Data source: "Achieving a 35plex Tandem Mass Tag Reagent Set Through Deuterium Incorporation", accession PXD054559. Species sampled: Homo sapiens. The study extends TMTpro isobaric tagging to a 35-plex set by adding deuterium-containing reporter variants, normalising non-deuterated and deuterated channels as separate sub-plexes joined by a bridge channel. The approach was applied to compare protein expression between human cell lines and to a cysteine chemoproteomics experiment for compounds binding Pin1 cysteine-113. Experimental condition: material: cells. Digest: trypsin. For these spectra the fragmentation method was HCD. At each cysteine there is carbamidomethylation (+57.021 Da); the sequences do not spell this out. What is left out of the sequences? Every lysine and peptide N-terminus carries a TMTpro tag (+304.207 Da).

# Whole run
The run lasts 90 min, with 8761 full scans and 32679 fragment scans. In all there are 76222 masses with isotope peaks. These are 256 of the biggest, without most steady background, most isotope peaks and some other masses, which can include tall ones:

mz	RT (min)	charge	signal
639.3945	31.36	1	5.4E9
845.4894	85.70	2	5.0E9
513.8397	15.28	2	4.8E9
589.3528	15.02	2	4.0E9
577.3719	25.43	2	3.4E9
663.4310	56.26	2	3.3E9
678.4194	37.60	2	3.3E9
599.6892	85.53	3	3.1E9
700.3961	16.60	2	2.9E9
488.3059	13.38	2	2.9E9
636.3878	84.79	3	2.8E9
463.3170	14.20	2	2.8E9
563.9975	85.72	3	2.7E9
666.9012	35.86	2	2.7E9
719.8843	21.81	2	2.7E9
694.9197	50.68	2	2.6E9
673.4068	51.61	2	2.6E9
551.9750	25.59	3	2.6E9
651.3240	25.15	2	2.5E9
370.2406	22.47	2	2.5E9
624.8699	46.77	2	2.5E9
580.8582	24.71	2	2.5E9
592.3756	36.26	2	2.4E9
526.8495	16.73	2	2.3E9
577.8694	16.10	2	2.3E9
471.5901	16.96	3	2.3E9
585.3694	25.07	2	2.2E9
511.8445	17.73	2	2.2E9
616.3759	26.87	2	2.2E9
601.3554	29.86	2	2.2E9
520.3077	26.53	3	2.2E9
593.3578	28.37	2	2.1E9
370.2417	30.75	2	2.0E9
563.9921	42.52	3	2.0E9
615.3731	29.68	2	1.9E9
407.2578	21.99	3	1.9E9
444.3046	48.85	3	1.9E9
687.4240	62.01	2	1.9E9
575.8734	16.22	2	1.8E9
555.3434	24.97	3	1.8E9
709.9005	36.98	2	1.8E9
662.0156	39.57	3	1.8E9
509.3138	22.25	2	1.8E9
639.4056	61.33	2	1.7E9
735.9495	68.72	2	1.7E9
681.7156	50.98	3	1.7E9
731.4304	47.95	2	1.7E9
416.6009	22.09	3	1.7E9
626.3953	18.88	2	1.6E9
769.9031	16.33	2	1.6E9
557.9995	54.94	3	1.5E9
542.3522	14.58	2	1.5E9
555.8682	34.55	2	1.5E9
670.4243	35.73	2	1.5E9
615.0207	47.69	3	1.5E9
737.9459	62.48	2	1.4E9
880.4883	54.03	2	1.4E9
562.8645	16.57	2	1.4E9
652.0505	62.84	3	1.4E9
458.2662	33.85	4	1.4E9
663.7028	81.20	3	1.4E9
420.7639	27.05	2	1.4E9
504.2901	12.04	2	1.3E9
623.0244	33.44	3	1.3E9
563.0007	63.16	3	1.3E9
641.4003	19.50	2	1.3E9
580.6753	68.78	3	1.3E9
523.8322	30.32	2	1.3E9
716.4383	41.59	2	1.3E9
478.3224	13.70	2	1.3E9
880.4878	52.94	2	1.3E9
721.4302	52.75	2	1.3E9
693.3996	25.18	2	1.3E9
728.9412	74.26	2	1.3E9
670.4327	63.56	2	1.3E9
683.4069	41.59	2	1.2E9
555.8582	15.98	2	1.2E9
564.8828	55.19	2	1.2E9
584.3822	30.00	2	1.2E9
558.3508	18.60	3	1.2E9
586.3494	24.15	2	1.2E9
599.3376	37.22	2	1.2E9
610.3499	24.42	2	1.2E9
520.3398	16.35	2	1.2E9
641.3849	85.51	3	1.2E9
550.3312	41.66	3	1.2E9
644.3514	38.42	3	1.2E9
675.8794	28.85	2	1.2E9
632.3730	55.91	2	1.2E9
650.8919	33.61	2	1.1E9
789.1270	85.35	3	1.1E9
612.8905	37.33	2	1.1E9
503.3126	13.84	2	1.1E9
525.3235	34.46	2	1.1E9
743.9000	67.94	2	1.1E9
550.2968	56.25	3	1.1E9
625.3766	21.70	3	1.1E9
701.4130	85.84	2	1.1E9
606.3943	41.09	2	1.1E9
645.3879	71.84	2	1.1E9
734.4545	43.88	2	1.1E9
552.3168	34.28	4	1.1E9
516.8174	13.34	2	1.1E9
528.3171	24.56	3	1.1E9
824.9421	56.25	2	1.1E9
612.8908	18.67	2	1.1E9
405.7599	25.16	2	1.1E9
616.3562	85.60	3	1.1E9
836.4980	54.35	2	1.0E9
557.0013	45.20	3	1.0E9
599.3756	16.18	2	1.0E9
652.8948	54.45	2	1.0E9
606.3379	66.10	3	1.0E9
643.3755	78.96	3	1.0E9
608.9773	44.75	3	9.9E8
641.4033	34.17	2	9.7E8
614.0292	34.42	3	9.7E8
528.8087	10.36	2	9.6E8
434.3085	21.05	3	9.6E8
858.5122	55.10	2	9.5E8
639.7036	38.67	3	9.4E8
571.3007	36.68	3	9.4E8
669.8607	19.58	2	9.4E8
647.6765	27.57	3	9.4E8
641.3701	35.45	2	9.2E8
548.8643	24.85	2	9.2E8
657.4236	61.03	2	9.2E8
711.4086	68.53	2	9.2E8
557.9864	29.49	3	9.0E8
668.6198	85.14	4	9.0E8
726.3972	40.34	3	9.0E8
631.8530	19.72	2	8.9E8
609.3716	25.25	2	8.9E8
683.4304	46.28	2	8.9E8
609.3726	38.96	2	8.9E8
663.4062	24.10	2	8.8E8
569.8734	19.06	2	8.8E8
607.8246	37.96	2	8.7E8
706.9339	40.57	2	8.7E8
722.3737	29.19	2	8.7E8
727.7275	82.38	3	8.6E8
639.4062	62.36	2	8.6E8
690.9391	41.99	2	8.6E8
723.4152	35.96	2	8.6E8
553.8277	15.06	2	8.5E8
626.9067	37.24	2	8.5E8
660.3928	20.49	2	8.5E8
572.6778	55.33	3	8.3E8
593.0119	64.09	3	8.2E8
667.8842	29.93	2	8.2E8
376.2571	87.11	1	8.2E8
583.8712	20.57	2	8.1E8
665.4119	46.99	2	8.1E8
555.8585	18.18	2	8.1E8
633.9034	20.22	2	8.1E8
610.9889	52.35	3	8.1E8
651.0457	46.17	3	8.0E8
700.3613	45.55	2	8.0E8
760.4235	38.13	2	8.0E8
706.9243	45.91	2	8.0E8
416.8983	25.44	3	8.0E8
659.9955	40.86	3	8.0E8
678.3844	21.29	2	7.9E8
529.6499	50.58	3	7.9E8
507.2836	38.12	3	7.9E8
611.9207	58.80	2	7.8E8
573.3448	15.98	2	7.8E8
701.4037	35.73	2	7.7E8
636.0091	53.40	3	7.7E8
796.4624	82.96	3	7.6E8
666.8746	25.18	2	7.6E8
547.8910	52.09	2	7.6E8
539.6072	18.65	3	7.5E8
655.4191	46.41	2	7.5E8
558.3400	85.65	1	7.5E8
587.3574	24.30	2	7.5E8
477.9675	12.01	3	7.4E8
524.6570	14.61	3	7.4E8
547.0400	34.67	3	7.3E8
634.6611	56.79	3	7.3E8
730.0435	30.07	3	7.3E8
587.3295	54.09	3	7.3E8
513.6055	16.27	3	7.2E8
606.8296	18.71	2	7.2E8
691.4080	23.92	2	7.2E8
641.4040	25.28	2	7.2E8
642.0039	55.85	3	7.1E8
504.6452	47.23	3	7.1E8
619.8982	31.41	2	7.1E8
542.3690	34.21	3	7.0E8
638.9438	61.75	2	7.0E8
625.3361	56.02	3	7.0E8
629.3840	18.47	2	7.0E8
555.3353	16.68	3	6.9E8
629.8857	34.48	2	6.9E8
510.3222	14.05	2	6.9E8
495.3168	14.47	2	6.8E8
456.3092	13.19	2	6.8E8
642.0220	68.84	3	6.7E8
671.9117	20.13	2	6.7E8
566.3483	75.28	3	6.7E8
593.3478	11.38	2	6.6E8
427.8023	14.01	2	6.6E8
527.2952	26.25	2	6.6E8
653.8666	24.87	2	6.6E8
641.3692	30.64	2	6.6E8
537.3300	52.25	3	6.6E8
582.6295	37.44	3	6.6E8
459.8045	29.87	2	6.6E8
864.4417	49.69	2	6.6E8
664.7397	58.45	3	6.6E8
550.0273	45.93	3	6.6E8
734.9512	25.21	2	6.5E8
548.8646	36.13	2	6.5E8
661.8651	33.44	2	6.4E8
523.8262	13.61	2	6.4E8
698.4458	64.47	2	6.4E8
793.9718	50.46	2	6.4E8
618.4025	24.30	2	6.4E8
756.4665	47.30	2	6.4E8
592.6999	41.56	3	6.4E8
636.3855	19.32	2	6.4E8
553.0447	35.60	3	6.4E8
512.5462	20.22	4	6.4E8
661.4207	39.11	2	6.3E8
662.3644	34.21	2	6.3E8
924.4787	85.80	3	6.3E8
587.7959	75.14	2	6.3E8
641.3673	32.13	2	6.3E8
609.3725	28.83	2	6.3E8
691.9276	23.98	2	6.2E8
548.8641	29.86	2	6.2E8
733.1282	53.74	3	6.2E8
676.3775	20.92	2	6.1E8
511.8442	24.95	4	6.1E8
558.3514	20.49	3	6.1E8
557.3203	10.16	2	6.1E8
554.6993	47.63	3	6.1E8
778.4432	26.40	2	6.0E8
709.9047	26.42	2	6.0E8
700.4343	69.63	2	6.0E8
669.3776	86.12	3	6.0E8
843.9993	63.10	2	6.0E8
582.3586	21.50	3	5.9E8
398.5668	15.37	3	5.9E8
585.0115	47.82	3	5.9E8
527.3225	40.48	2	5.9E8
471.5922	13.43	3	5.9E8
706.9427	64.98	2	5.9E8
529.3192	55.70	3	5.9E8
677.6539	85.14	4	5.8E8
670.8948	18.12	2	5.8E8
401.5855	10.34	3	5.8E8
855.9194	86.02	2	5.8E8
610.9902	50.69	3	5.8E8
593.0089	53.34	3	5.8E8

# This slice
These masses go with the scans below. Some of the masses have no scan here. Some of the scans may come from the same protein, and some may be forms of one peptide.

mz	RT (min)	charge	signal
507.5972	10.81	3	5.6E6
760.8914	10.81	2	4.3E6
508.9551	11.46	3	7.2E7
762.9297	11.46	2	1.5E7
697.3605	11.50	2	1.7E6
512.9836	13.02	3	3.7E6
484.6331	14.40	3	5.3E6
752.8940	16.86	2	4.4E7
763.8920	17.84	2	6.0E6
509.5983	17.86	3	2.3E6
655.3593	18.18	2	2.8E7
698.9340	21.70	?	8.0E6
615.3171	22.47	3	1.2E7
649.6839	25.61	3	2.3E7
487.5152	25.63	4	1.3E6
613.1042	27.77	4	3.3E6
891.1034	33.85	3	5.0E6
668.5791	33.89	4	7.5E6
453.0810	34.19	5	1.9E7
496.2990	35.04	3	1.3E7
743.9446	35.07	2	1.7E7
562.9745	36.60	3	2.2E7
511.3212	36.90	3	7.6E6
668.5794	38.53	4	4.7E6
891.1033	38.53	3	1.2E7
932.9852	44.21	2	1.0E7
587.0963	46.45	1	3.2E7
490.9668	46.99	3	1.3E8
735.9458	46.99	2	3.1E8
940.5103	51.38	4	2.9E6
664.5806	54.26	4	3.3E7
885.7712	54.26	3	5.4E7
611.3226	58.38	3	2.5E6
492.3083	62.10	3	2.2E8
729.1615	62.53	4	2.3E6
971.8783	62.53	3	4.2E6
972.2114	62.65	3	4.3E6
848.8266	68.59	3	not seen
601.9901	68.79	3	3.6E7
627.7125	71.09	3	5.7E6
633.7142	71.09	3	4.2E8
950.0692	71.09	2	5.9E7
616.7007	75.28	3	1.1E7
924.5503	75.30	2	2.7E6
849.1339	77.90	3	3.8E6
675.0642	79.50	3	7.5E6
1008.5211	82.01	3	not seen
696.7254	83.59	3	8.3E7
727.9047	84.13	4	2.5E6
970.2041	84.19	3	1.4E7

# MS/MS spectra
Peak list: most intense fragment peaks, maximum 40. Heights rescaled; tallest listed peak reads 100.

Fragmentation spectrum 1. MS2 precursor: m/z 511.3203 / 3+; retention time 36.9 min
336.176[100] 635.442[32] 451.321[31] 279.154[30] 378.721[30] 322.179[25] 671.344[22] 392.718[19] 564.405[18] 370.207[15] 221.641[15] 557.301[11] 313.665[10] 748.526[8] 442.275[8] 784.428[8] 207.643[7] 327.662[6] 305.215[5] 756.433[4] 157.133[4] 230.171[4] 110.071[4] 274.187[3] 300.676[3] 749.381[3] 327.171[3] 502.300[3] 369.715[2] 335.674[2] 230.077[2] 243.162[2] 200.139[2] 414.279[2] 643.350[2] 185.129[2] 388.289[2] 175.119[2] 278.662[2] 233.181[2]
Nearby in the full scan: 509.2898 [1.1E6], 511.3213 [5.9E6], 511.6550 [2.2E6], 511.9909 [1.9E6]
Sequence: HDNIIAIK 0.99
From: Mitogen-activated protein kinase 7 (MAPK7, Q13164)
Identified fragments: 336.18 b3^2; 635.44 y3; 451.32 y1; 279.15 b2^2; 671.34 b3; 392.72 b4^2; 564.41 y2; 221.64 b1^2; 557.30 b2; 748.53 y4; 442.28 b1; 784.43 b4; 327.66 b3-NH3^2; 305.22 intact tag; 756.43 a4; 157.13 int IA-CO; 110.07 Imm-H; 327.17 b3-H2O^2; 230.08 int DN; 414.28 a1; 643.35 a3; 185.13 int IA

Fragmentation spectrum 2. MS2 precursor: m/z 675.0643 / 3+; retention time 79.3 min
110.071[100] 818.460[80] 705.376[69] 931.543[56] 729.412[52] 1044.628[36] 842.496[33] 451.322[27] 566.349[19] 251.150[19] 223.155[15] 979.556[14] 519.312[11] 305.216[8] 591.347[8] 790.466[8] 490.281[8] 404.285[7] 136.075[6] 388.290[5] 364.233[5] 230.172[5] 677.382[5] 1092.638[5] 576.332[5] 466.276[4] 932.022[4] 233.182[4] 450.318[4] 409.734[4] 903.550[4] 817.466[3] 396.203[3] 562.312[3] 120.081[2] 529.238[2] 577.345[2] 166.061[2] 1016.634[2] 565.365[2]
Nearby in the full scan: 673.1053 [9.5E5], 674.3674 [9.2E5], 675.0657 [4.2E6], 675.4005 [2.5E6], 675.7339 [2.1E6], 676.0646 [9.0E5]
Sequence: VDGEIILHLYDK 0.99
From: Asparagine synthetase [glutamine-hydrolyzing] (ASNS, P08243)
Identified fragments: 110.07 Imm-H; 818.46 b5; 705.38 b4; 931.54 b6; 729.41 y3; 1044.63 b7; 842.50 y4; 451.32 y1; 566.35 y2; 251.15 int LH; 223.16 int LH-CO; 979.56 y5; 519.31 b2; 305.22 intact tag; 591.35 b8^2; 790.47 a5; 490.28 y5^2; 404.29 b1; 136.08 Imm-Y; 364.23 int ILH; 677.38 a4; 1092.64 y6; 576.33 b3; 903.55 a6; 1016.63 a7

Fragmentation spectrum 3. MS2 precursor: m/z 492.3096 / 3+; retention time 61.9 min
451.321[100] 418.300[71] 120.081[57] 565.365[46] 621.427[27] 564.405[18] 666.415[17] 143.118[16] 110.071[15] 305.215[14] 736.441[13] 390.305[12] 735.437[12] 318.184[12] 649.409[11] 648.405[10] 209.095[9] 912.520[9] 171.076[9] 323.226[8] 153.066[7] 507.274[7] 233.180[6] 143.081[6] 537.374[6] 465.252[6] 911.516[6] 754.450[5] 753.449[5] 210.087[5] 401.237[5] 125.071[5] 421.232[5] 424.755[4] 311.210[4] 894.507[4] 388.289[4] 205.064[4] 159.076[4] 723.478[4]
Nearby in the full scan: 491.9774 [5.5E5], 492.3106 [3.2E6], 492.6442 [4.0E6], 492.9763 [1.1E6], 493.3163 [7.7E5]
Sequence: LFTSTGLK 0.99
From: A-kinase anchor protein 12 (AKAP12, Q02952)
Identified fragments: 451.32 y1; 418.30 b1; 120.08 Imm-F; 565.37 b2; 621.43 y3; 564.41 y2; 666.42 b3; 305.22 intact tag; 390.31 a1; 735.44 b4-H2O; 648.41 b3-H2O; 537.37 a2; 911.52 b6; 753.45 b4; 159.08 int TG

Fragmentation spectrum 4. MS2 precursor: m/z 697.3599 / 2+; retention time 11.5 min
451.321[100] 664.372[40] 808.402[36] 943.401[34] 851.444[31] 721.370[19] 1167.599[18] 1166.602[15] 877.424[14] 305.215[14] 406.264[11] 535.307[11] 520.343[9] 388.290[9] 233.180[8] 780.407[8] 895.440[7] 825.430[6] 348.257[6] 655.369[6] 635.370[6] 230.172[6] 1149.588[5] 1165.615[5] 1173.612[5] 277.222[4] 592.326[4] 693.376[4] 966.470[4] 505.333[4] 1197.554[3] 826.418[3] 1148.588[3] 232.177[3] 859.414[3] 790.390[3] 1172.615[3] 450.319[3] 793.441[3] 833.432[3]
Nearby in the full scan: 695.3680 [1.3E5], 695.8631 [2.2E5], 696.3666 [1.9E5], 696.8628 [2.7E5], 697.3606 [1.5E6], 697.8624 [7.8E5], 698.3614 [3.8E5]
Sequence: unidentified

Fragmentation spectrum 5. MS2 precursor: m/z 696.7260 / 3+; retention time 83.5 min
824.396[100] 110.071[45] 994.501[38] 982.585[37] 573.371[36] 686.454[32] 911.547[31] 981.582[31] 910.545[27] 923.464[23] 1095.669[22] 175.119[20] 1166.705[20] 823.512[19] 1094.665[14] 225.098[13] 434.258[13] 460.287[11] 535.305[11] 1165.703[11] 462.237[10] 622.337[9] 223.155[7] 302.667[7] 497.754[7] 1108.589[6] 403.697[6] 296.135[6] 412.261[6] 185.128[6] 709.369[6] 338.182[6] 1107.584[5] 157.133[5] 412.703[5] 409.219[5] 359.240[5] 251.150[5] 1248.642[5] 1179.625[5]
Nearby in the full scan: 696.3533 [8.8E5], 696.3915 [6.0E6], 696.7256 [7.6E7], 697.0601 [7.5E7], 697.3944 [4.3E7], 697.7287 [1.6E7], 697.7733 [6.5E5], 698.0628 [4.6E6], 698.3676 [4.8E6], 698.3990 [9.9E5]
Sequence: ETSSDVALASHILTALR 0.99
From: DNA fragmentation factor subunit alpha (DFFA, O00273)
Identified fragments: 824.40 b5; 110.07 Imm-H; 994.50 b7; 982.59 y9 isotope; 573.37 y5; 686.45 y6; 981.58 y9; 910.55 y8; 923.46 b6; 175.12 y1; 823.51 y7; 1094.67 y10; 225.10 int SH; 434.26 b1; 460.29 y4; 535.31 b2; 1165.70 y11; 622.34 b3; 223.16 int HI-CO; 1108.59 b8 isotope; 296.14 int ASH; 412.26 y7^2; 185.13 int AL; 709.37 b4; 338.18 int SHI; 1107.58 b8; 157.13 int AL-CO; 409.22 int LASH; 359.24 y3; 251.15 int HI

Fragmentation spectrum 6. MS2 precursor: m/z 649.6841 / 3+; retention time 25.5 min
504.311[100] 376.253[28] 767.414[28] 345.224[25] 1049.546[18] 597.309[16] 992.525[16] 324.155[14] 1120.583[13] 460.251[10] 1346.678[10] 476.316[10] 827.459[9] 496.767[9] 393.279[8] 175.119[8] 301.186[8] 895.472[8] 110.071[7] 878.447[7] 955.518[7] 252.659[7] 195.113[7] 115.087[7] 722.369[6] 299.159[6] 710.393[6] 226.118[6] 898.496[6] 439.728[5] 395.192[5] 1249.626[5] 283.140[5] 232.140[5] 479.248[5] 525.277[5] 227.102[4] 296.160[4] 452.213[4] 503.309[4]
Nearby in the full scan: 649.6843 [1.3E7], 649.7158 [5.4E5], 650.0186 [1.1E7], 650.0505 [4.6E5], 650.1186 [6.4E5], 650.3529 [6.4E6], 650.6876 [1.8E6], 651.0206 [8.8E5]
Sequence: AQPPEAGPQGLHDLGR 0.99
From: Extended synaptotagmin-2 (ESYT2, A0FGR8)
Identified fragments: 504.31 b2; 376.25 b1; 767.41 y7; 345.22 y3; 1049.55 y10; 597.31 y5; 992.53 y9; 324.16 int PPE; 1120.58 y11; 460.25 y4; 1346.68 y13; 476.32 a2; 827.46 b5; 496.77 y9^2; 175.12 y1; 895.47 y8; 110.07 Imm-H; 878.45 y8-NH3; 955.52 b7; 195.11 int PP; 722.37 y14^2; 299.16 y5^2; 710.39 y6; 226.12 int QP; 898.50 b6; 439.73 y8-NH3^2; 395.19 int PPEA; 1249.63 y12; 283.14 int GPQ; 232.14 y2; 525.28 y10^2; 227.10 int PE; 452.21 int QPPE

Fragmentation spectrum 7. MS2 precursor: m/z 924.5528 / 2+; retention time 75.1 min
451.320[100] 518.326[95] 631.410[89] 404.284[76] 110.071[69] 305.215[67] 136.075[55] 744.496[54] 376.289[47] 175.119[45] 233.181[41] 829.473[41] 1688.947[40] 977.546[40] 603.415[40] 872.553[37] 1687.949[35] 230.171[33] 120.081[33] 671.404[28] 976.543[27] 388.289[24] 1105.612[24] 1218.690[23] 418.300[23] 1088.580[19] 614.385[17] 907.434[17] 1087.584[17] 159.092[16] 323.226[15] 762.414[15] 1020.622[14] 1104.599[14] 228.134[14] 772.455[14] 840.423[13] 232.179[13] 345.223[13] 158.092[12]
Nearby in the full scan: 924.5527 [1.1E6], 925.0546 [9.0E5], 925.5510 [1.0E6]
Sequence: VNIIQFGTGYK 0.99
From: Protein mono-ADP-ribosyltransferase PARP4 (PARP4, Q9UKK3)
Identified fragments: 451.32 y1; 518.33 b2; 631.41 b3; 404.28 b1; 305.22 intact tag; 136.08 Imm-Y; 744.50 b4; 376.29 a1; 829.47 y5; 603.42 a3; 872.55 b5; 120.08 Imm-F; 671.40 y3; 976.54 y6; 1088.58 y7-NH3 isotope; 614.39 y2; 1087.58 y7-NH3; 1104.60 y7; 228.13 int NI; 772.46 y4

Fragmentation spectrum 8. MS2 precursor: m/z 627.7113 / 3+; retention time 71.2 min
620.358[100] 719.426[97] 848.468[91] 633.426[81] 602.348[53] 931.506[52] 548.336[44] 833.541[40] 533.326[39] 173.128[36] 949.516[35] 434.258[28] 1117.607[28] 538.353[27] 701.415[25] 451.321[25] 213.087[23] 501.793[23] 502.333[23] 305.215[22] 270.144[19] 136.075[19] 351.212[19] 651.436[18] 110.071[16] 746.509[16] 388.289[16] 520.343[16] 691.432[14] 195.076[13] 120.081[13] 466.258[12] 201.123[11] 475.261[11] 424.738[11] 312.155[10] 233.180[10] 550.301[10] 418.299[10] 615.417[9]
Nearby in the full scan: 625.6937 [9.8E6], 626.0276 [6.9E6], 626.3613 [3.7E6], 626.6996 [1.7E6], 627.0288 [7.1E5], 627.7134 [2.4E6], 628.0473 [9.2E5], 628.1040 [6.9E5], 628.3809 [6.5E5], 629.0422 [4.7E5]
Sequence: none found

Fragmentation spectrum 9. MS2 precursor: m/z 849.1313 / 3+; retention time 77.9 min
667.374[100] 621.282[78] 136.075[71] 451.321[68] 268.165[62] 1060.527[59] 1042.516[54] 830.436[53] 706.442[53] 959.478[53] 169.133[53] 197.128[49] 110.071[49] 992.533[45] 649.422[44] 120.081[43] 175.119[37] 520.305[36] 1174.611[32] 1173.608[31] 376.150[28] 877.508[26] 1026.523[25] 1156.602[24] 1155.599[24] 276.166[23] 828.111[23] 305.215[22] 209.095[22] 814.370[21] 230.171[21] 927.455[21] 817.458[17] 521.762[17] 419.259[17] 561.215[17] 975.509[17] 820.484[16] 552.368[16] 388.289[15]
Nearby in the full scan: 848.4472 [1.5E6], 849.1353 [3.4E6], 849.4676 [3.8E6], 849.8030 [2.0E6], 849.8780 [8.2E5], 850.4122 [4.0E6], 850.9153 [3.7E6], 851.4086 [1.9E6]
Sequence: NTFYETLPVAIN(+0.98)GNGPTK 0.95
From: Procollagen-lysine,2-oxoglutarate 5-dioxygenase 2 (PLOD2, O00469)
Identified fragments: 667.37 b3; 136.08 Imm-Y; 451.32 y1; 268.17 int PVA; 1060.53 b6; 1042.52 b6-H2O; 830.44 b4; 706.44 y4; 959.48 b5; 169.13 int PV-CO; 197.13 int PV; 992.53 y7; 649.42 y3; 120.08 Imm-F; 520.31 b2; 1174.61 b7 isotope; 1173.61 b7; 877.51 y6; 1156.60 b7-H2O isotope; 1155.60 b7-H2O; 305.22 intact tag; 419.26 b1; 975.51 y7-NH3; 820.48 y5; 552.37 y2

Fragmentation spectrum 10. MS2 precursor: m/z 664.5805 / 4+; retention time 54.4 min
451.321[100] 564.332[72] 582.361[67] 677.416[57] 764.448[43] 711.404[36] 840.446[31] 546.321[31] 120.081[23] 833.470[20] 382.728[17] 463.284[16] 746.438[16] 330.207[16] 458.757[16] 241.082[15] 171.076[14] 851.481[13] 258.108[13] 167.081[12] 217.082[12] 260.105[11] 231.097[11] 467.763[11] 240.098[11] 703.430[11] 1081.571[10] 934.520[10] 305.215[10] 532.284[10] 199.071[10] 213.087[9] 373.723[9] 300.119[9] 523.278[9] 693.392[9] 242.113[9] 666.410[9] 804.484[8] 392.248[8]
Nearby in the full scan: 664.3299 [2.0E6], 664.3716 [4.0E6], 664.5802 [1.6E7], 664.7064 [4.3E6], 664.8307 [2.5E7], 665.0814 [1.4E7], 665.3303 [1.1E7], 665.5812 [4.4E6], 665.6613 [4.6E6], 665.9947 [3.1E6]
Sequence: SATLSSTESTASEMQEEMK 0.99
From: A-kinase anchor protein 12 (AKAP12, Q02952)
Identified fragments: 451.32 y1; 564.33 b3; 582.36 y2; 677.42 b4; 764.45 b5; 711.40 y3; 840.45 y4; 546.32 b3-H2O; 833.47 b6-H2O; 463.28 b2; 746.44 b5-H2O; 851.48 b6; 258.11 int QE; 217.08 int ES; 260.11 int MQ; 231.10 int TE; 240.10 int QE-H2O; 1081.57 b8; 934.52 b7-H2O; 305.22 intact tag; 199.07 int ES-H2O; 213.09 int TE-H2O; 693.39 y3-H2O; 392.25 b1

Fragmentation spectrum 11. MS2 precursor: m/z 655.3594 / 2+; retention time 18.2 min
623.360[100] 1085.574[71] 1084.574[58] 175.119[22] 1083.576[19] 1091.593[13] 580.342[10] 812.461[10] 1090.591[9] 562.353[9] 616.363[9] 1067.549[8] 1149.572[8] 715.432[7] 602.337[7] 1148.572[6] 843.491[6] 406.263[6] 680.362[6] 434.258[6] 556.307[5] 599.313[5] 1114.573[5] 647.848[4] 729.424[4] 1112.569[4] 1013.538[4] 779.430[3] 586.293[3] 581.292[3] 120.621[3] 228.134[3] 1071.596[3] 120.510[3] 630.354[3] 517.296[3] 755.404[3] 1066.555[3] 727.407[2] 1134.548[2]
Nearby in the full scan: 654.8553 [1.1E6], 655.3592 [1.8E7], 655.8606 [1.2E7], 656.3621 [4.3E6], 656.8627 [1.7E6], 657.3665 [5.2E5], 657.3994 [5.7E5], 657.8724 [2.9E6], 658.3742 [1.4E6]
Sequence: EM(+15.99)VVQVER 0.90
From: A-kinase anchor protein 12 (AKAP12, Q02952)
Identified fragments: 623.36 precursor-CH4SO^2; 175.12 y1; 812.46 y7-CH4SO; 616.36 b3-CH4SO; 715.43 b4-CH4SO; 843.49 b5-CH4SO; 406.26 a1; 680.36 b3; 434.26 b1; 729.42 y6; 779.43 b4; 581.29 b2; 1071.60 b7-CH4SO; 630.35 y5; 517.30 b2-CH4SO

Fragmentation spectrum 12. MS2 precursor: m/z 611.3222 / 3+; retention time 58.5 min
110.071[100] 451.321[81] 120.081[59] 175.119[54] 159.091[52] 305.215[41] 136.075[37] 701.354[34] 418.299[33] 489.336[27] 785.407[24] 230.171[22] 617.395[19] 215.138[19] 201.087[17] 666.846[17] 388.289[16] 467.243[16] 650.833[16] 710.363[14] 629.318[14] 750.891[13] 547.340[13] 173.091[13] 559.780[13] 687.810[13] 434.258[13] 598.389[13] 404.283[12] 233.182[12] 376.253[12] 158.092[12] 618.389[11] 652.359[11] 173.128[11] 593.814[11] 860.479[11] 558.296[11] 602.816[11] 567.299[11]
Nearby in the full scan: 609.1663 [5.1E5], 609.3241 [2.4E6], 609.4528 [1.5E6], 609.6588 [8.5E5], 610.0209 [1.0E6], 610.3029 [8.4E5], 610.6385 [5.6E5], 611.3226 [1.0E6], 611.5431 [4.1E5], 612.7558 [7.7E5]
Sequence: no confident match

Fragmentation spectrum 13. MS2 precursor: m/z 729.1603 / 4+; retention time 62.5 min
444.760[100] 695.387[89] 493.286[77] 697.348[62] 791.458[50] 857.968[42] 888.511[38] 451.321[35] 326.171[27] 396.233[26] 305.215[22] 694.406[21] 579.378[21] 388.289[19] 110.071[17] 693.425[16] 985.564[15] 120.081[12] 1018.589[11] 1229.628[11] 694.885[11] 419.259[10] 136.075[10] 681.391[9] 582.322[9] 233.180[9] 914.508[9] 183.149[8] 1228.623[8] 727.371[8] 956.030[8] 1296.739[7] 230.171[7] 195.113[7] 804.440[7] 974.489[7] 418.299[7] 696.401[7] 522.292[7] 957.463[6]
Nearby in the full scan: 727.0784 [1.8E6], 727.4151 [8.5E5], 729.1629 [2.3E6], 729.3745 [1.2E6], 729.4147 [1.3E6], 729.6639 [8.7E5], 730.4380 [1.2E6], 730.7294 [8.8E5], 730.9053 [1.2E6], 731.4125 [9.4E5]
Sequence: NYDPYKPLDITPPPDQK 0.99
From: Protein mono-ADP-ribosyltransferase PARP4 (PARP4, Q9UKK3)
Identified fragments: 444.76 y5^2; 695.39 b6^2; 493.29 y6^2; 697.35 b3; 791.46 y4; 857.97 b9^2; 888.51 y5; 451.32 y1; 326.17 int PLD; 396.23 y4^2; 305.22 intact tag; 694.41 y3; 579.38 y2; 693.43 int PYK; 985.56 y6; 1018.59 int PYKPLD; 419.26 b1; 136.08 Imm-Y; 582.32 b2; 914.51 b10^2; 956.03 b11-H2O^2; 195.11 int PP; 957.46 b5

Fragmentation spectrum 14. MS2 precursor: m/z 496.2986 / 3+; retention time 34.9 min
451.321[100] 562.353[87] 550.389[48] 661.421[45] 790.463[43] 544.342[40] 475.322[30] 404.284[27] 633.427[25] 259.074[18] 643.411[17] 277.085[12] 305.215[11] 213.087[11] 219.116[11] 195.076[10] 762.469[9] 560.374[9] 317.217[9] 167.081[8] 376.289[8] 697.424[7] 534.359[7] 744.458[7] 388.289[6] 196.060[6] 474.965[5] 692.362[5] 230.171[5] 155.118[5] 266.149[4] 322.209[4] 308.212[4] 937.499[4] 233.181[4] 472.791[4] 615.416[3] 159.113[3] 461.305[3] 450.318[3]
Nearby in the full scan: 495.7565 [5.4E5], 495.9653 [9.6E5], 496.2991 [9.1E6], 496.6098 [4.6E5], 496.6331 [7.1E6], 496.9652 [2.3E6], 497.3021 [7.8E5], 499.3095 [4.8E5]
Sequence: VASVEM(+15.99)VK 0.99
From: Asparagine synthetase [glutamine-hydrolyzing] (ASNS, P08243)
Identified fragments: 451.32 y1; 562.35 b3; 550.39 y2; 661.42 b4; 790.46 b5; 544.34 b3-H2O; 475.32 b2; 404.28 b1; 633.43 a4; 259.07 int EM(+15.99)-H2O; 643.41 b4-H2O; 277.09 int EM(+15.99); 305.22 intact tag; 762.47 a5; 376.29 a1; 697.42 y3; 534.36 a3; 474.97 precursor-CH4SO^3; 937.50 b6

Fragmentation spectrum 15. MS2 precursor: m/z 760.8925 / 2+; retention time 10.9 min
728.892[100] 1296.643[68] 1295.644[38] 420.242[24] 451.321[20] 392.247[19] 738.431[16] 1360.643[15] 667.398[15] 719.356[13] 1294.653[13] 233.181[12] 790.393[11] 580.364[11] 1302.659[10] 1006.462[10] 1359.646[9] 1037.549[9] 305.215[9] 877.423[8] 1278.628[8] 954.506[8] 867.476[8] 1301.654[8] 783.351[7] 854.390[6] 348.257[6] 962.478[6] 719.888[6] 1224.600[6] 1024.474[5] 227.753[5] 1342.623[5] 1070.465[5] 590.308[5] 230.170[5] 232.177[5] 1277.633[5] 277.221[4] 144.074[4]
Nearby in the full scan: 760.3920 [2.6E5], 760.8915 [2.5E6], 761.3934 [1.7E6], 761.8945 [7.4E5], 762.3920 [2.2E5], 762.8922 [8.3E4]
Sequence: DM(+15.99)SEASEK 0.99
From: A-kinase anchor protein 12 (AKAP12, Q02952)
Identified fragments: 728.89 precursor-CH4SO^2; 420.24 b1; 451.32 y1; 392.25 a1; 738.43 y4; 667.40 y3; 719.36 b4-CH4SO; 790.39 b5-CH4SO; 580.36 y2; 1006.46 b7-CH4SO; 1037.55 y7-CH4SO; 305.22 intact tag; 877.42 b6-CH4SO; 954.51 y6; 867.48 y5; 783.35 b4; 854.39 b5; 1070.47 b7; 590.31 b3-CH4SO

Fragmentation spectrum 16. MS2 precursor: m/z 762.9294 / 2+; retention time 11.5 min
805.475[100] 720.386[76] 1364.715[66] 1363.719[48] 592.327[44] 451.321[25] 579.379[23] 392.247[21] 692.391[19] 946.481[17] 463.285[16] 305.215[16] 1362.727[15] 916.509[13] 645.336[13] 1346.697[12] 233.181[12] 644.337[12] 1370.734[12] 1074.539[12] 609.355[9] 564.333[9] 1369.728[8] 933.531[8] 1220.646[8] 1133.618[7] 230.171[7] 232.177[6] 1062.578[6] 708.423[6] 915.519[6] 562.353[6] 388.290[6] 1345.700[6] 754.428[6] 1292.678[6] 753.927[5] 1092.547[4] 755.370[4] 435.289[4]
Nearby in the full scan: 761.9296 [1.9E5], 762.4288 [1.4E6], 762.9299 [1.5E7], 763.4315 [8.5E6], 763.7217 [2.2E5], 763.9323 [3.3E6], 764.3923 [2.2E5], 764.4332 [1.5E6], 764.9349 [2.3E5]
Sequence: SAEQPEQK 0.99
From: A-kinase anchor protein 12 (AKAP12, Q02952)
Identified fragments: 805.48 y4; 720.39 b4; 592.33 b3; 451.32 y1; 579.38 y2; 392.25 b1; 692.39 a4; 946.48 b6; 463.29 b2; 305.22 intact tag; 916.51 y5-NH3; 1074.54 b7; 564.33 a3; 933.53 y5; 1133.62 y7; 1062.58 y6; 708.42 y3; 915.52 y5-H2O; 562.35 y2-NH3; 754.43 precursor-H2O^2 isotope; 753.93 precursor-H2O^2; 435.29 a2

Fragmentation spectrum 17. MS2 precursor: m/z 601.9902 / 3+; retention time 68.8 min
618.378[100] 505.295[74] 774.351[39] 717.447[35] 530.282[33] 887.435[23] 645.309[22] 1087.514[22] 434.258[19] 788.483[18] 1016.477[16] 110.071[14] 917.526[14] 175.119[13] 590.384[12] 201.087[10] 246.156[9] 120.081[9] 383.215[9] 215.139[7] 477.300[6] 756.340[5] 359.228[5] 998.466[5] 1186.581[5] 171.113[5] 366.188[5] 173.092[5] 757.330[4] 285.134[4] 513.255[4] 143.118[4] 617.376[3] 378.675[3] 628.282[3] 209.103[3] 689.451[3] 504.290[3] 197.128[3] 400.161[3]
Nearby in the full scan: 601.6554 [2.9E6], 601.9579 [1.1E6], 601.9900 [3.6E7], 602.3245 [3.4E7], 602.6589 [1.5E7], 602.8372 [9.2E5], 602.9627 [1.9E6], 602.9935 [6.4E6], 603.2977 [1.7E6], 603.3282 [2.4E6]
Sequence: EAIVAEIEDFHAR 0.99
From: Mitogen-activated protein kinase 7 (MAPK7, Q13164)
Identified fragments: 618.38 b3; 505.30 b2; 774.35 y6; 717.45 b4; 530.28 y4; 887.44 y7; 645.31 y5; 1087.51 y9; 434.26 b1; 788.48 b5; 1016.48 y8; 110.07 Imm-H; 917.53 b6; 175.12 y1; 590.38 a3; 201.09 int AE; 246.16 y2; 120.08 Imm-F; 383.22 y3; 477.30 a2; 756.34 y6-H2O; 998.47 y8-H2O; 1186.58 y10; 171.11 int VA; 366.19 y3-NH3; 173.09 int AE-CO; 757.33 y6-NH3; 285.13 int FH; 513.26 y4-NH3; 143.12 int VA-CO; 378.68 y6-H2O^2; 628.28 y5-NH3; 209.10 int HA; 689.45 a4; 400.16 int DFH

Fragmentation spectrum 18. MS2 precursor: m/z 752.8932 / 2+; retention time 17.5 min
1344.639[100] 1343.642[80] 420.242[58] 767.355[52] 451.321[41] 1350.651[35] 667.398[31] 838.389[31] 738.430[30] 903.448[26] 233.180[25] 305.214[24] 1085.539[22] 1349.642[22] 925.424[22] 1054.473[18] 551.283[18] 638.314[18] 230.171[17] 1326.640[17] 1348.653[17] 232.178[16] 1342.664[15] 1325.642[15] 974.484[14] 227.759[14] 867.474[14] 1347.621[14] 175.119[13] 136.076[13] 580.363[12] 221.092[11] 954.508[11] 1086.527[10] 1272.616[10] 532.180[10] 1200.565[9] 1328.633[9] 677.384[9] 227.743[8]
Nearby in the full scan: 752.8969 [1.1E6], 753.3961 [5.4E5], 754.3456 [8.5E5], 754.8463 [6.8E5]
Against scan 15, the neutral mass is about 16.00 Da lighter. The peaks in common include that scan's b1, y1, y2, y3, y4, y5 and y6. Shifted by that mass: scan 15's b4 to 767.36, b5 to 838.39, b7 to 1054.47.
Sequence: DMSEASEK 0.99
From: A-kinase anchor protein 12 (AKAP12, Q02952)
Identified fragments: 420.24 b1; 767.36 b4; 451.32 y1; 667.40 y3; 838.39 b5; 738.43 y4; 305.21 intact tag; 1085.54 y7; 925.42 b6; 1054.47 b7; 551.28 b2; 638.31 b3; 867.47 y5; 580.36 y2; 954.51 y6

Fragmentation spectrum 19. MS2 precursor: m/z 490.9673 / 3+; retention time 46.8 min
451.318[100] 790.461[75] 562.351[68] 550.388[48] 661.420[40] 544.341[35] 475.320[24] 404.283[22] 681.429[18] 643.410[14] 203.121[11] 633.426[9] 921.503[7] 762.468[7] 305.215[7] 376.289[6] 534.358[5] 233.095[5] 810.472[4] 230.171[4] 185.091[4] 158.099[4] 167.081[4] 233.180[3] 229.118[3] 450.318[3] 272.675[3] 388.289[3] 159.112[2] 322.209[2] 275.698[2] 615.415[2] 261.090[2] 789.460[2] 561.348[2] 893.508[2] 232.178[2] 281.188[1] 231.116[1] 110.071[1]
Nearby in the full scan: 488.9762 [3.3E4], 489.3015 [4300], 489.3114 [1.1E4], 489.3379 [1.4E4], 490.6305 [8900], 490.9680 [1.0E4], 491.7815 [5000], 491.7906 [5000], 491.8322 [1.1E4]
Compared with scan 14, this peptide measures about 15.99 Da lighter. The peaks in common include that scan's b1, b2, b3, b4, b5, y1 and y2. Shifted by that mass: that scan's b6 to 921.50, y3 to 681.43.
Sequence: VASVEMVK 0.99
From: Asparagine synthetase [glutamine-hydrolyzing] (ASNS, P08243)
Identified fragments: 451.32 y1; 790.46 b5; 562.35 b3; 550.39 y2; 661.42 b4; 544.34 b3-H2O; 475.32 b2; 404.28 b1; 681.43 y3; 643.41 b4-H2O; 203.12 int MV-CO; 633.43 a4; 921.50 b6; 762.47 a5; 305.22 intact tag; 376.29 a1; 534.36 a3; 233.10 int EM-CO; 810.47 y4; 229.12 int VE; 275.70 y2^2; 261.09 int EM; 893.51 a6; 231.12 int MV

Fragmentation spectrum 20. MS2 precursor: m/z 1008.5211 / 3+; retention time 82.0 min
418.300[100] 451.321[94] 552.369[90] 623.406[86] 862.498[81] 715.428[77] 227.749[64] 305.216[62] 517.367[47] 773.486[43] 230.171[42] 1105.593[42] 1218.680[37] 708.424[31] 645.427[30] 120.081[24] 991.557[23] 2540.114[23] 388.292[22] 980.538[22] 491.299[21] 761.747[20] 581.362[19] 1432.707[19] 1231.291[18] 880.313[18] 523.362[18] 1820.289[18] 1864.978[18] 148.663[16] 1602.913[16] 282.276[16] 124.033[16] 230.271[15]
Sequence: IVQQW(+31.99)NLQDNDDDQLFYTK 0.90
From: Procollagen-lysine,2-oxoglutarate 5-dioxygenase 2 (PLOD2, O00469)
Identified fragments: 418.30 b1; 451.32 y1; 552.37 y2; 862.50 y4; 715.43 y3; 305.22 intact tag; 517.37 b2; 773.49 b4; 1105.59 b6; 1218.68 b7; 645.43 b3; 120.08 Imm-F; 991.56 b5

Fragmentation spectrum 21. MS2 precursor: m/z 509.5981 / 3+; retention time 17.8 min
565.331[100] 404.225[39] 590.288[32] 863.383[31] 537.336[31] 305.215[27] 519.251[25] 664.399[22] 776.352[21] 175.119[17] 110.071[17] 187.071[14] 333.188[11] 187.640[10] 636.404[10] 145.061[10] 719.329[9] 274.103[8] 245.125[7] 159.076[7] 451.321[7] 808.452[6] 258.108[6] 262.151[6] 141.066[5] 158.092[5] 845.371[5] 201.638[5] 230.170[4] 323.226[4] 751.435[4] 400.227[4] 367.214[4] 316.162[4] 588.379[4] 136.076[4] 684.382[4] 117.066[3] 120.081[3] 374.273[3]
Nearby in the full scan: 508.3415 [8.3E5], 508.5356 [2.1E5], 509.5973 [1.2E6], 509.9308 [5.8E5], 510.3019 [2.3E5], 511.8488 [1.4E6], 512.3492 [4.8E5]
Sequence: PYVSGEADAASR 0.99
From: Protein phosphatase 1F (PPM1F, P49593)
Identified fragments: 565.33 b2; 404.23 y4; 590.29 y6; 863.38 y9; 537.34 a2; 305.22 intact tag; 519.25 y5; 664.40 b3; 776.35 y8; 175.12 y1; 187.07 int GE; 333.19 y3; 636.40 a3; 145.06 int SG; 719.33 y7; 274.10 int SGE; 245.13 y2-NH3; 159.08 int AS; 808.45 b5; 258.11 int GEA; 262.15 y2; 141.07 int AS-H2O; 158.09 y1-NH3; 845.37 y9-H2O; 751.44 b4; 316.16 y3-NH3; 136.08 Imm-Y; 117.07 int SG-CO; 374.27 a1

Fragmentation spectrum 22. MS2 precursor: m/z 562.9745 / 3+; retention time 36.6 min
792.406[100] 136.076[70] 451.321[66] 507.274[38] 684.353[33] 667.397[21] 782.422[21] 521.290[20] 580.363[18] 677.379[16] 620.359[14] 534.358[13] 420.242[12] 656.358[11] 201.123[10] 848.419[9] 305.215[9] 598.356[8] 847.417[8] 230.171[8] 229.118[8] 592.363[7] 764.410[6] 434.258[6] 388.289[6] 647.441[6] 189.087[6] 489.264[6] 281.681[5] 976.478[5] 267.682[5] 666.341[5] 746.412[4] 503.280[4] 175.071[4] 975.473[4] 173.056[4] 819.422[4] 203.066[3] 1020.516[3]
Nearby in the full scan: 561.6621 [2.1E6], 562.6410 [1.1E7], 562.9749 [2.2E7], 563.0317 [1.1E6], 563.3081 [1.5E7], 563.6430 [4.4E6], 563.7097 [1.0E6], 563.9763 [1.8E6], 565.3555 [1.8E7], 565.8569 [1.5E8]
Sequence: DSLGDIDSEK 0.99
From: Triacylglycerol hydrolase DDHD2 (DDHD2, O94830)
Identified fragments: 792.41 b5; 451.32 y1; 507.27 b2; 667.40 y3; 782.42 y4; 580.36 y2; 677.38 b4; 620.36 b3; 420.24 b1; 201.12 int SL; 305.22 intact tag; 229.12 int DI; 592.36 a3; 764.41 y4-H2O; 489.26 b2-H2O; 281.68 y2-H2O^2; 175.07 int DS-CO; 173.06 int GD; 203.07 int DS; 1020.52 b7

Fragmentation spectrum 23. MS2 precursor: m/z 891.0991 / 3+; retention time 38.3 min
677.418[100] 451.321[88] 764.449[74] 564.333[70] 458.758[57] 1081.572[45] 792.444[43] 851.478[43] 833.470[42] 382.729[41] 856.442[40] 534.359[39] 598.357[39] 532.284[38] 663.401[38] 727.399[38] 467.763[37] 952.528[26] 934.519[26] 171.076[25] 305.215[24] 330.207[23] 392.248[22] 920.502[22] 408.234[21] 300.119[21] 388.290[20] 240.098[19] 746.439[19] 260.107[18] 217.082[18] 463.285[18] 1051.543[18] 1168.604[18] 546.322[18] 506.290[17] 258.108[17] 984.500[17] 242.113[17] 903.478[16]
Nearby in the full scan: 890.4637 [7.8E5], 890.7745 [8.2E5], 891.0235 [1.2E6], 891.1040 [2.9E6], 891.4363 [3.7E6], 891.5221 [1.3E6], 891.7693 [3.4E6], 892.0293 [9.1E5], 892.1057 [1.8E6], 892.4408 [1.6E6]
Compared with scan 10, the neutral mass is about 15.98 Da heavier. Recurring here: scan 10's b1, b2, b3, b4, b5, b6, b8 and y1. Moved by the same mass: that scan's y2 to 598.36, y3 to 727.40, y4 to 856.44.
Sequence: SATLSSTESTASEMQEEM(+15.99)K 0.99
From: A-kinase anchor protein 12 (AKAP12, Q02952)
Identified fragments: 677.42 b4; 451.32 y1; 764.45 b5; 564.33 b3; 1081.57 b8; 792.44 y4-CH4SO; 851.48 b6; 833.47 b6-H2O; 856.44 y4; 534.36 y2-CH4SO; 598.36 y2; 663.40 y3-CH4SO; 727.40 y3; 952.53 b7; 934.52 b7-H2O; 305.22 intact tag; 392.25 b1; 920.50 y5-CH4SO; 240.10 int QE-H2O; 746.44 b5-H2O; 260.11 int MQ; 217.08 int ES; 463.29 b2; 1051.54 y6-CH4SO; 1168.60 b9; 546.32 b3-H2O; 258.11 int QE; 984.50 y5

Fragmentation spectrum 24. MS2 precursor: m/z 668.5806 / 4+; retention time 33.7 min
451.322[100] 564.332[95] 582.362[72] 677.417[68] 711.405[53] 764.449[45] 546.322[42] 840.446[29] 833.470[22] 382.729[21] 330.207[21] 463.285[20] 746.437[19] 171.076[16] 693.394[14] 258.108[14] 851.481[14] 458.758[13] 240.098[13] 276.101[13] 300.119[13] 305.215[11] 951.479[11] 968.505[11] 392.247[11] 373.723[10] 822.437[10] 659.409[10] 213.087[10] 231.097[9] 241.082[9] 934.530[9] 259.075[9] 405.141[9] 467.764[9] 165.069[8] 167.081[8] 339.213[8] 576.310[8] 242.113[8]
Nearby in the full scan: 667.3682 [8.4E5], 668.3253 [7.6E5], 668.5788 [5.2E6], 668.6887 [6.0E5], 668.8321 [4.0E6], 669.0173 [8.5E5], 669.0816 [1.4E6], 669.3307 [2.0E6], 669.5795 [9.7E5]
Same neutral mass as scan 23, at another charge, but 5 min earlier. A modification may sit on another residue here, which would move the fragments between the two sites. Shared peaks include that scan's b1, b2, b3, b4, b5, b6 and y1.
Sequence: SATLSSTESTASEM(+15.99)QEEMK 0.99
From: A-kinase anchor protein 12 (AKAP12, Q02952)
Identified fragments: 451.32 y1; 564.33 b3; 582.36 y2; 677.42 b4; 711.41 y3; 764.45 b5; 546.32 b3-H2O; 840.45 y4; 833.47 b6-H2O; 463.29 b2; 746.44 b5-H2O; 693.39 y3-H2O; 258.11 int QE; 851.48 b6; 240.10 int QE-H2O; 276.10 int M(+15.99)Q; 305.22 intact tag; 951.48 y5-NH3; 968.51 y5; 392.25 b1; 822.44 y4-H2O; 659.41 b4-H2O; 213.09 int TE-H2O; 231.10 int TE

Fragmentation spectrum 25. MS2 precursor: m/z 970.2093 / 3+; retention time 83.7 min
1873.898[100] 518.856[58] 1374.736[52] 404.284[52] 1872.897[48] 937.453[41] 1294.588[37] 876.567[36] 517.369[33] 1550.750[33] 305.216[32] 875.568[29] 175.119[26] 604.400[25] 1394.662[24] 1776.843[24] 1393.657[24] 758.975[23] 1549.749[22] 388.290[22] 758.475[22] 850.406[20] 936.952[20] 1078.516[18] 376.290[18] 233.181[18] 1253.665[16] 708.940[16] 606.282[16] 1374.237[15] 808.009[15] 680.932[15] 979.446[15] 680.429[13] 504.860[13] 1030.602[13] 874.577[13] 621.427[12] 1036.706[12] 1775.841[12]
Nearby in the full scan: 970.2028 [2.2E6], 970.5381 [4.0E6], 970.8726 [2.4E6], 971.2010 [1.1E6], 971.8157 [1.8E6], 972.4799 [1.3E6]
Sequence: VLSKPPEGVVSEVEMLSSQER 0.90
From: A-kinase anchor protein 12 (AKAP12, Q02952)
Identified fragments: 1873.90 y17 isotope; 518.86 b4^2; 404.28 b1; 1872.90 y17; 937.45 y17^2 isotope; 1294.59 y11; 517.37 b2; 1550.75 y14 isotope; 305.22 intact tag; 175.12 y1; 604.40 b3; 1394.66 y12 isotope; 1776.84 y16 isotope; 1393.66 y12; 758.98 b9^2 isotope; 1549.75 y14; 758.48 b9^2; 850.41 y7; 936.95 y17^2; 1078.52 y9; 376.29 a1; 708.94 b8^2; 606.28 y5; 808.01 b10^2; 680.93 b7^2 isotope; 979.45 y8; 680.43 b7^2; 1036.71 b4; 1775.84 y16

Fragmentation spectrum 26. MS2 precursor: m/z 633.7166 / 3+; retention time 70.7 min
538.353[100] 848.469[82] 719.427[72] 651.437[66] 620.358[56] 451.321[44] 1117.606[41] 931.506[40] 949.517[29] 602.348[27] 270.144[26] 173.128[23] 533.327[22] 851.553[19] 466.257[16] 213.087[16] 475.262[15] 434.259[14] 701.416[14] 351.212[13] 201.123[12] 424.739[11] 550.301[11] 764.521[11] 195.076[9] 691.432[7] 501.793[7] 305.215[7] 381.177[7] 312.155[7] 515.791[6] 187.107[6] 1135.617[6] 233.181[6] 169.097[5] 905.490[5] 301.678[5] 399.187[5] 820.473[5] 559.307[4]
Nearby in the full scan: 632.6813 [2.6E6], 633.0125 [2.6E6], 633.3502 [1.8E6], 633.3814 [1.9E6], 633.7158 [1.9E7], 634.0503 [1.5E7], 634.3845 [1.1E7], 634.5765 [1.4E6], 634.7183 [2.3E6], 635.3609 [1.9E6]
Sequence: EVSVETVSILSK 0.99
From: A-kinase anchor protein 12 (AKAP12, Q02952)
Identified fragments: 538.35 y2; 848.47 b5; 719.43 b4; 651.44 y3; 620.36 b3; 451.32 y1; 1117.61 b8-H2O; 931.51 b6-H2O; 949.52 b6; 602.35 b3-H2O; 173.13 int TV-CO; 533.33 b2; 851.55 y5; 434.26 b1; 701.42 b4-H2O; 201.12 int TV; 764.52 y4; 691.43 a4; 305.22 intact tag; 187.11 int VS; 1135.62 b8; 169.10 int VS-H2O; 820.47 a5

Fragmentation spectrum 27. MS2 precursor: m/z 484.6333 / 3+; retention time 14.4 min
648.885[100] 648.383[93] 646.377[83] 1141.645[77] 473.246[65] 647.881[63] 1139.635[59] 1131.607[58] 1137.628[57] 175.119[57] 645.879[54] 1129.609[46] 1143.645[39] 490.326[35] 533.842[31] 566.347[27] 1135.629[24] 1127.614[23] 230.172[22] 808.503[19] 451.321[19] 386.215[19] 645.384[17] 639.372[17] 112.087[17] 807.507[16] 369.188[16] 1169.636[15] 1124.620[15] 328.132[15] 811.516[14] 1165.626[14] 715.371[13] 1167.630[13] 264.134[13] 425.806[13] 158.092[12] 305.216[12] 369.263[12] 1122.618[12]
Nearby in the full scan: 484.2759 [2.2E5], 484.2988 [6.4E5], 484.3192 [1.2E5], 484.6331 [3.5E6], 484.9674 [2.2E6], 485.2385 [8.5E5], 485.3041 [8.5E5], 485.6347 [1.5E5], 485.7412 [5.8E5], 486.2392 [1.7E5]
Sequence: KLESPNR 0.95
From: Triacylglycerol hydrolase DDHD2 (DDHD2, O94830)
Identified fragments: 473.25 y4; 175.12 y1; 490.33 b3^2; 533.84 b4^2; 386.22 y3; 112.09 Imm-R-NH3; 369.19 y3-NH3; 715.37 y6; 425.81 b2^2; 158.09 y1-NH3; 305.22 intact tag; 369.26 b1^2

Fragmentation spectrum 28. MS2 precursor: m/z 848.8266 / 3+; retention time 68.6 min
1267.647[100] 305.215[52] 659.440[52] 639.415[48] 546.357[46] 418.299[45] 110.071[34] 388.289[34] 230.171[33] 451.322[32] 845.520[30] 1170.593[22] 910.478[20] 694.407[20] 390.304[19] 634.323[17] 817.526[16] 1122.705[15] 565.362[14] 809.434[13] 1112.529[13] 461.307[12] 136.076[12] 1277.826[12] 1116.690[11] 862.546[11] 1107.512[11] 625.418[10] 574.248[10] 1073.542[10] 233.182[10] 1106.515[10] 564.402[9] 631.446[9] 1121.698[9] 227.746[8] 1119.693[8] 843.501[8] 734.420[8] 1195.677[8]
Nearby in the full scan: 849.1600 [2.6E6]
Sequence: IQLWKPPYTDENK 0.99
From: NEDD8 ultimate buster 1 (NUB1, Q9Y5A7)
Identified fragments: 1267.65 y8; 305.22 intact tag; 659.44 b3; 639.42 b5^2; 546.36 b2; 418.30 b1; 451.32 y1; 845.52 b4; 1170.59 y7; 910.48 y5; 694.41 y3; 390.30 a1; 634.32 y8^2; 817.53 a4; 565.36 y2; 809.43 y4; 136.08 Imm-Y; 1277.83 b5; 574.25 int PPYTD; 1073.54 y6; 631.45 a3

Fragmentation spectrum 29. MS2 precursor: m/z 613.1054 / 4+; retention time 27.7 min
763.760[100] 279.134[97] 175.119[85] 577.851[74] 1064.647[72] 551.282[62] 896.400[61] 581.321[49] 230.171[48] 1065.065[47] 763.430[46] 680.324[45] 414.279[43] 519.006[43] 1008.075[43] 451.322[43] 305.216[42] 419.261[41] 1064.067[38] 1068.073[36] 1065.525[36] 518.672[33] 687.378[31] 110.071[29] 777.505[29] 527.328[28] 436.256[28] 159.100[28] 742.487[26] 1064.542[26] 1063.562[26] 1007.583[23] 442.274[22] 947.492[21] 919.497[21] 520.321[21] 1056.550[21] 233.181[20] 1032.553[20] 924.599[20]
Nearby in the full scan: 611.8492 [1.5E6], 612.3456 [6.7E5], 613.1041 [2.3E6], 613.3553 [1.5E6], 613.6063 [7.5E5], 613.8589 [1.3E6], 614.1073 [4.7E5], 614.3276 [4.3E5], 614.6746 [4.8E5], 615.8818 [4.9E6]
Sequence: MDETDASSAVKVKR 0.90
From: TAR DNA-binding protein 43 (TARDBP, Q13148)
Identified fragments: 175.12 y1; 551.28 b2; 896.40 b5; 680.32 b3; 519.01 y9^3 isotope; 305.22 intact tag; 518.67 y9^3; 777.51 y9^2; 436.26 b1; 1007.58 y13^2

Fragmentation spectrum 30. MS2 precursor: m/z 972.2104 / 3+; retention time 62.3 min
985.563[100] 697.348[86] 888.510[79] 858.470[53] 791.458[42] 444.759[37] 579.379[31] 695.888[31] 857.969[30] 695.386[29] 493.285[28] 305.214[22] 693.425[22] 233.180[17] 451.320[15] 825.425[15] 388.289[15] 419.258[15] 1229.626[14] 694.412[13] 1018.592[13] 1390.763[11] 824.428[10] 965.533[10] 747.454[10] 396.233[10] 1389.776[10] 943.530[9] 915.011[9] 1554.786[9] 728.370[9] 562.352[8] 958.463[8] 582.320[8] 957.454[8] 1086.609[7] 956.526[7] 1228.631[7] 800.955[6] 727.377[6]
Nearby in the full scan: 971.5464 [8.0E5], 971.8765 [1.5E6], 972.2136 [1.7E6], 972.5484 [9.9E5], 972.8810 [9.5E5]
Sequence: NYDPYKPLDITPPPDQK picked at isotope +1 0.99
From: Protein mono-ADP-ribosyltransferase PARP4 (PARP4, Q9UKK3)
Identified fragments: 985.56 y6; 697.35 b3; 888.51 y5; 858.47 b9^2 isotope; 791.46 y4; 444.76 y5^2; 579.38 y2; 695.89 b6^2 isotope; 857.97 b9^2; 695.39 b6^2; 493.29 y6^2; 305.21 intact tag; 693.43 int PYK; 451.32 y1; 419.26 b1; 694.41 y3; 1018.59 int PYKPLD; 396.23 y4^2; 1389.78 b6; 562.35 y2-NH3; 582.32 b2; 1086.61 y7; 956.53 b11-NH3^2

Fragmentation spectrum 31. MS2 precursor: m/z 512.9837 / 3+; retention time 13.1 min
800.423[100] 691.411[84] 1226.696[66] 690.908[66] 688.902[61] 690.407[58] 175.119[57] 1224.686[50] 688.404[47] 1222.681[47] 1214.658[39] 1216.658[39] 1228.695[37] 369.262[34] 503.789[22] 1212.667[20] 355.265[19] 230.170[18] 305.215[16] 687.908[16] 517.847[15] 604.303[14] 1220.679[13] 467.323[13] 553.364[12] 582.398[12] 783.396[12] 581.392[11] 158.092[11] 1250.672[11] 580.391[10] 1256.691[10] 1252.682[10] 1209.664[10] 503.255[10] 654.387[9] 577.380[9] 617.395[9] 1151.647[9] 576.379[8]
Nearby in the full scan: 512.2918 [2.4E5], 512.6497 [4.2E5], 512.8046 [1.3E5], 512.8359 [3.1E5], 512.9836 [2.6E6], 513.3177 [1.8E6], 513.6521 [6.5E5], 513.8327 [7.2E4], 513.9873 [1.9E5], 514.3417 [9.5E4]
Sequence: KPVTAQER 0.99
From: Mitogen-activated protein kinase 7 (MAPK7, Q13164)
Identified fragments: 800.42 y7; 175.12 y1; 369.26 b1^2; 305.22 intact tag; 517.85 b4^2; 604.30 y5; 467.32 b3^2; 553.36 b5^2; 783.40 y7-NH3; 158.09 y1-NH3; 503.26 y4; 617.40 b6^2

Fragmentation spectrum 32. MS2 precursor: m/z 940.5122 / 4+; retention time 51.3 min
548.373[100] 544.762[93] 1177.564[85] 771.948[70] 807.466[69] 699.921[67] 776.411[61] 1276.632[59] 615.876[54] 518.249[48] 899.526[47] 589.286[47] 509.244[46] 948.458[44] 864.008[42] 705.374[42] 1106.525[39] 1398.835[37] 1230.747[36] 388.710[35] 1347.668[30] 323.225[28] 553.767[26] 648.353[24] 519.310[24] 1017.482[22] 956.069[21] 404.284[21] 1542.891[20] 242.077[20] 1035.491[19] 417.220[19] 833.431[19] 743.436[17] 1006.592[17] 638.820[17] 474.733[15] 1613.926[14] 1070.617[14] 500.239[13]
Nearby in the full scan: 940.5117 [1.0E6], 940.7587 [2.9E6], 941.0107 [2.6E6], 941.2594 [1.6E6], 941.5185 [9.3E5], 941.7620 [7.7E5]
Sequence: no peptide assigned

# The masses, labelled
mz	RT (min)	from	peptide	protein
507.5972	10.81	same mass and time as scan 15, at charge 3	DM(+15.99)SEASEK	AKAP12
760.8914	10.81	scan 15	DM(+15.99)SEASEK	AKAP12
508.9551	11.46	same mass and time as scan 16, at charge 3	SAEQPEQK	AKAP12
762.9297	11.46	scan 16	SAEQPEQK	AKAP12
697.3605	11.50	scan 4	not assigned	-
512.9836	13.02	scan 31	KPVTAQER	MAPK7
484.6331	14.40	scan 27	KLESPNR	DDHD2
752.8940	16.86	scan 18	DMSEASEK	AKAP12
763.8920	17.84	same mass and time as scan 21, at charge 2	PYVSGEADAASR	PPM1F
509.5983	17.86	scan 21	PYVSGEADAASR	PPM1F
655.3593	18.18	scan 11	EM(+15.99)VVQVER	AKAP12
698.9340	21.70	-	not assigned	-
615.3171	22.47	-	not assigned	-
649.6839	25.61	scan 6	AQPPEAGPQGLHDLGR	ESYT2
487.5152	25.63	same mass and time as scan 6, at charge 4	AQPPEAGPQGLHDLGR	ESYT2
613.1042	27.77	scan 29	MDETDASSAVKVKR	TARDBP
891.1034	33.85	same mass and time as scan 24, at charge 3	SATLSSTESTASEM(+15.99)QEEMK	AKAP12
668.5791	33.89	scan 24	SATLSSTESTASEM(+15.99)QEEMK	AKAP12
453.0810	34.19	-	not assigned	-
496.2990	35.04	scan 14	VASVEM(+15.99)VK	ASNS
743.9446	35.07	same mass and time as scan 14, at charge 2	VASVEM(+15.99)VK	ASNS
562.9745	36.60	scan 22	DSLGDIDSEK	DDHD2
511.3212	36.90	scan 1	HDNIIAIK	MAPK7
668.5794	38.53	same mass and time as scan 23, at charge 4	SATLSSTESTASEMQEEM(+15.99)K	AKAP12
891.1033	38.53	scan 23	SATLSSTESTASEMQEEM(+15.99)K	AKAP12
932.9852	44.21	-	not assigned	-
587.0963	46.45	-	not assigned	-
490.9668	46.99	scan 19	VASVEMVK	ASNS
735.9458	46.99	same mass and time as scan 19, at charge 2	VASVEMVK	ASNS
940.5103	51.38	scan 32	not assigned	-
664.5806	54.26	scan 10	SATLSSTESTASEMQEEMK	AKAP12
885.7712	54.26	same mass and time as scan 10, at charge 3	SATLSSTESTASEMQEEMK	AKAP12
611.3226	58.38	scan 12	not assigned	-
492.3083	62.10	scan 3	LFTSTGLK	AKAP12
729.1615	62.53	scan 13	NYDPYKPLDITPPPDQK	PARP4
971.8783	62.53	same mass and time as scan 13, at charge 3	NYDPYKPLDITPPPDQK	PARP4
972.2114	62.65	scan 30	NYDPYKPLDITPPPDQK picked at isotope +1	PARP4
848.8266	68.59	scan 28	IQLWKPPYTDENK	NUB1
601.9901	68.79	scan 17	EAIVAEIEDFHAR	MAPK7
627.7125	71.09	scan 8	not assigned	-
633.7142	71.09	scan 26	EVSVETVSILSK	AKAP12
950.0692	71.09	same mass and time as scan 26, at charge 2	EVSVETVSILSK	AKAP12
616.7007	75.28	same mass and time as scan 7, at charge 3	VNIIQFGTGYK	PARP4
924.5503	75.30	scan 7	VNIIQFGTGYK	PARP4
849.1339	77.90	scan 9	NTFYETLPVAIN(+0.98)GNGPTK	PLOD2
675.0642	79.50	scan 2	VDGEIILHLYDK	ASNS
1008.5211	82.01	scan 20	IVQQW(+31.99)NLQDNDDDQLFYTK	PLOD2
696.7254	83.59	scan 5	ETSSDVALASHILTALR	DFFA
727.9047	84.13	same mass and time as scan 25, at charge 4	VLSKPPEGVVSEVEMLSSQER	AKAP12
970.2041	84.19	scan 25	VLSKPPEGVVSEVEMLSSQER	AKAP12

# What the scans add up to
- Scans 1, 17 and 31: 3 peptides of Mitogen-activated protein kinase 7 (MAPK7, Q13164). These scans cover residues 111-118, 379-391 and 506-513 of its 816 residues.
- Scans 2, 14 and 19: 2 peptides of Asparagine synthetase [glutamine-hydrolyzing] (ASNS, P08243). These scans cover residues 96-107 and 196-203 of its 561 residues.
- Scans 3, 10, 11, 15, 16, 18, 23, 24, 25 and 26: 7 peptides of A-kinase anchor protein 12 (AKAP12, Q02952). These scans cover residues 488-508, 519-526, 640-658, 868-875, 1249-1260, 1336-1343 and 1633-1640 of its 1782 residues.
- Scans 7, 13 and 30: 2 peptides of Protein mono-ADP-ribosyltransferase PARP4 (PARP4, Q9UKK3). These scans cover residues 91-107 and 912-922 of its 1724 residues.
- Scans 9 and 20: 2 peptides of Procollagen-lysine,2-oxoglutarate 5-dioxygenase 2 (PLOD2, O00469). These scans cover residues 179-197 and 242-259 of its 737 residues.
- Scans 22 and 27: 2 peptides of Triacylglycerol hydrolase DDHD2 (DDHD2, O94830). These scans cover residues 152-158 and 366-375 of its 711 residues.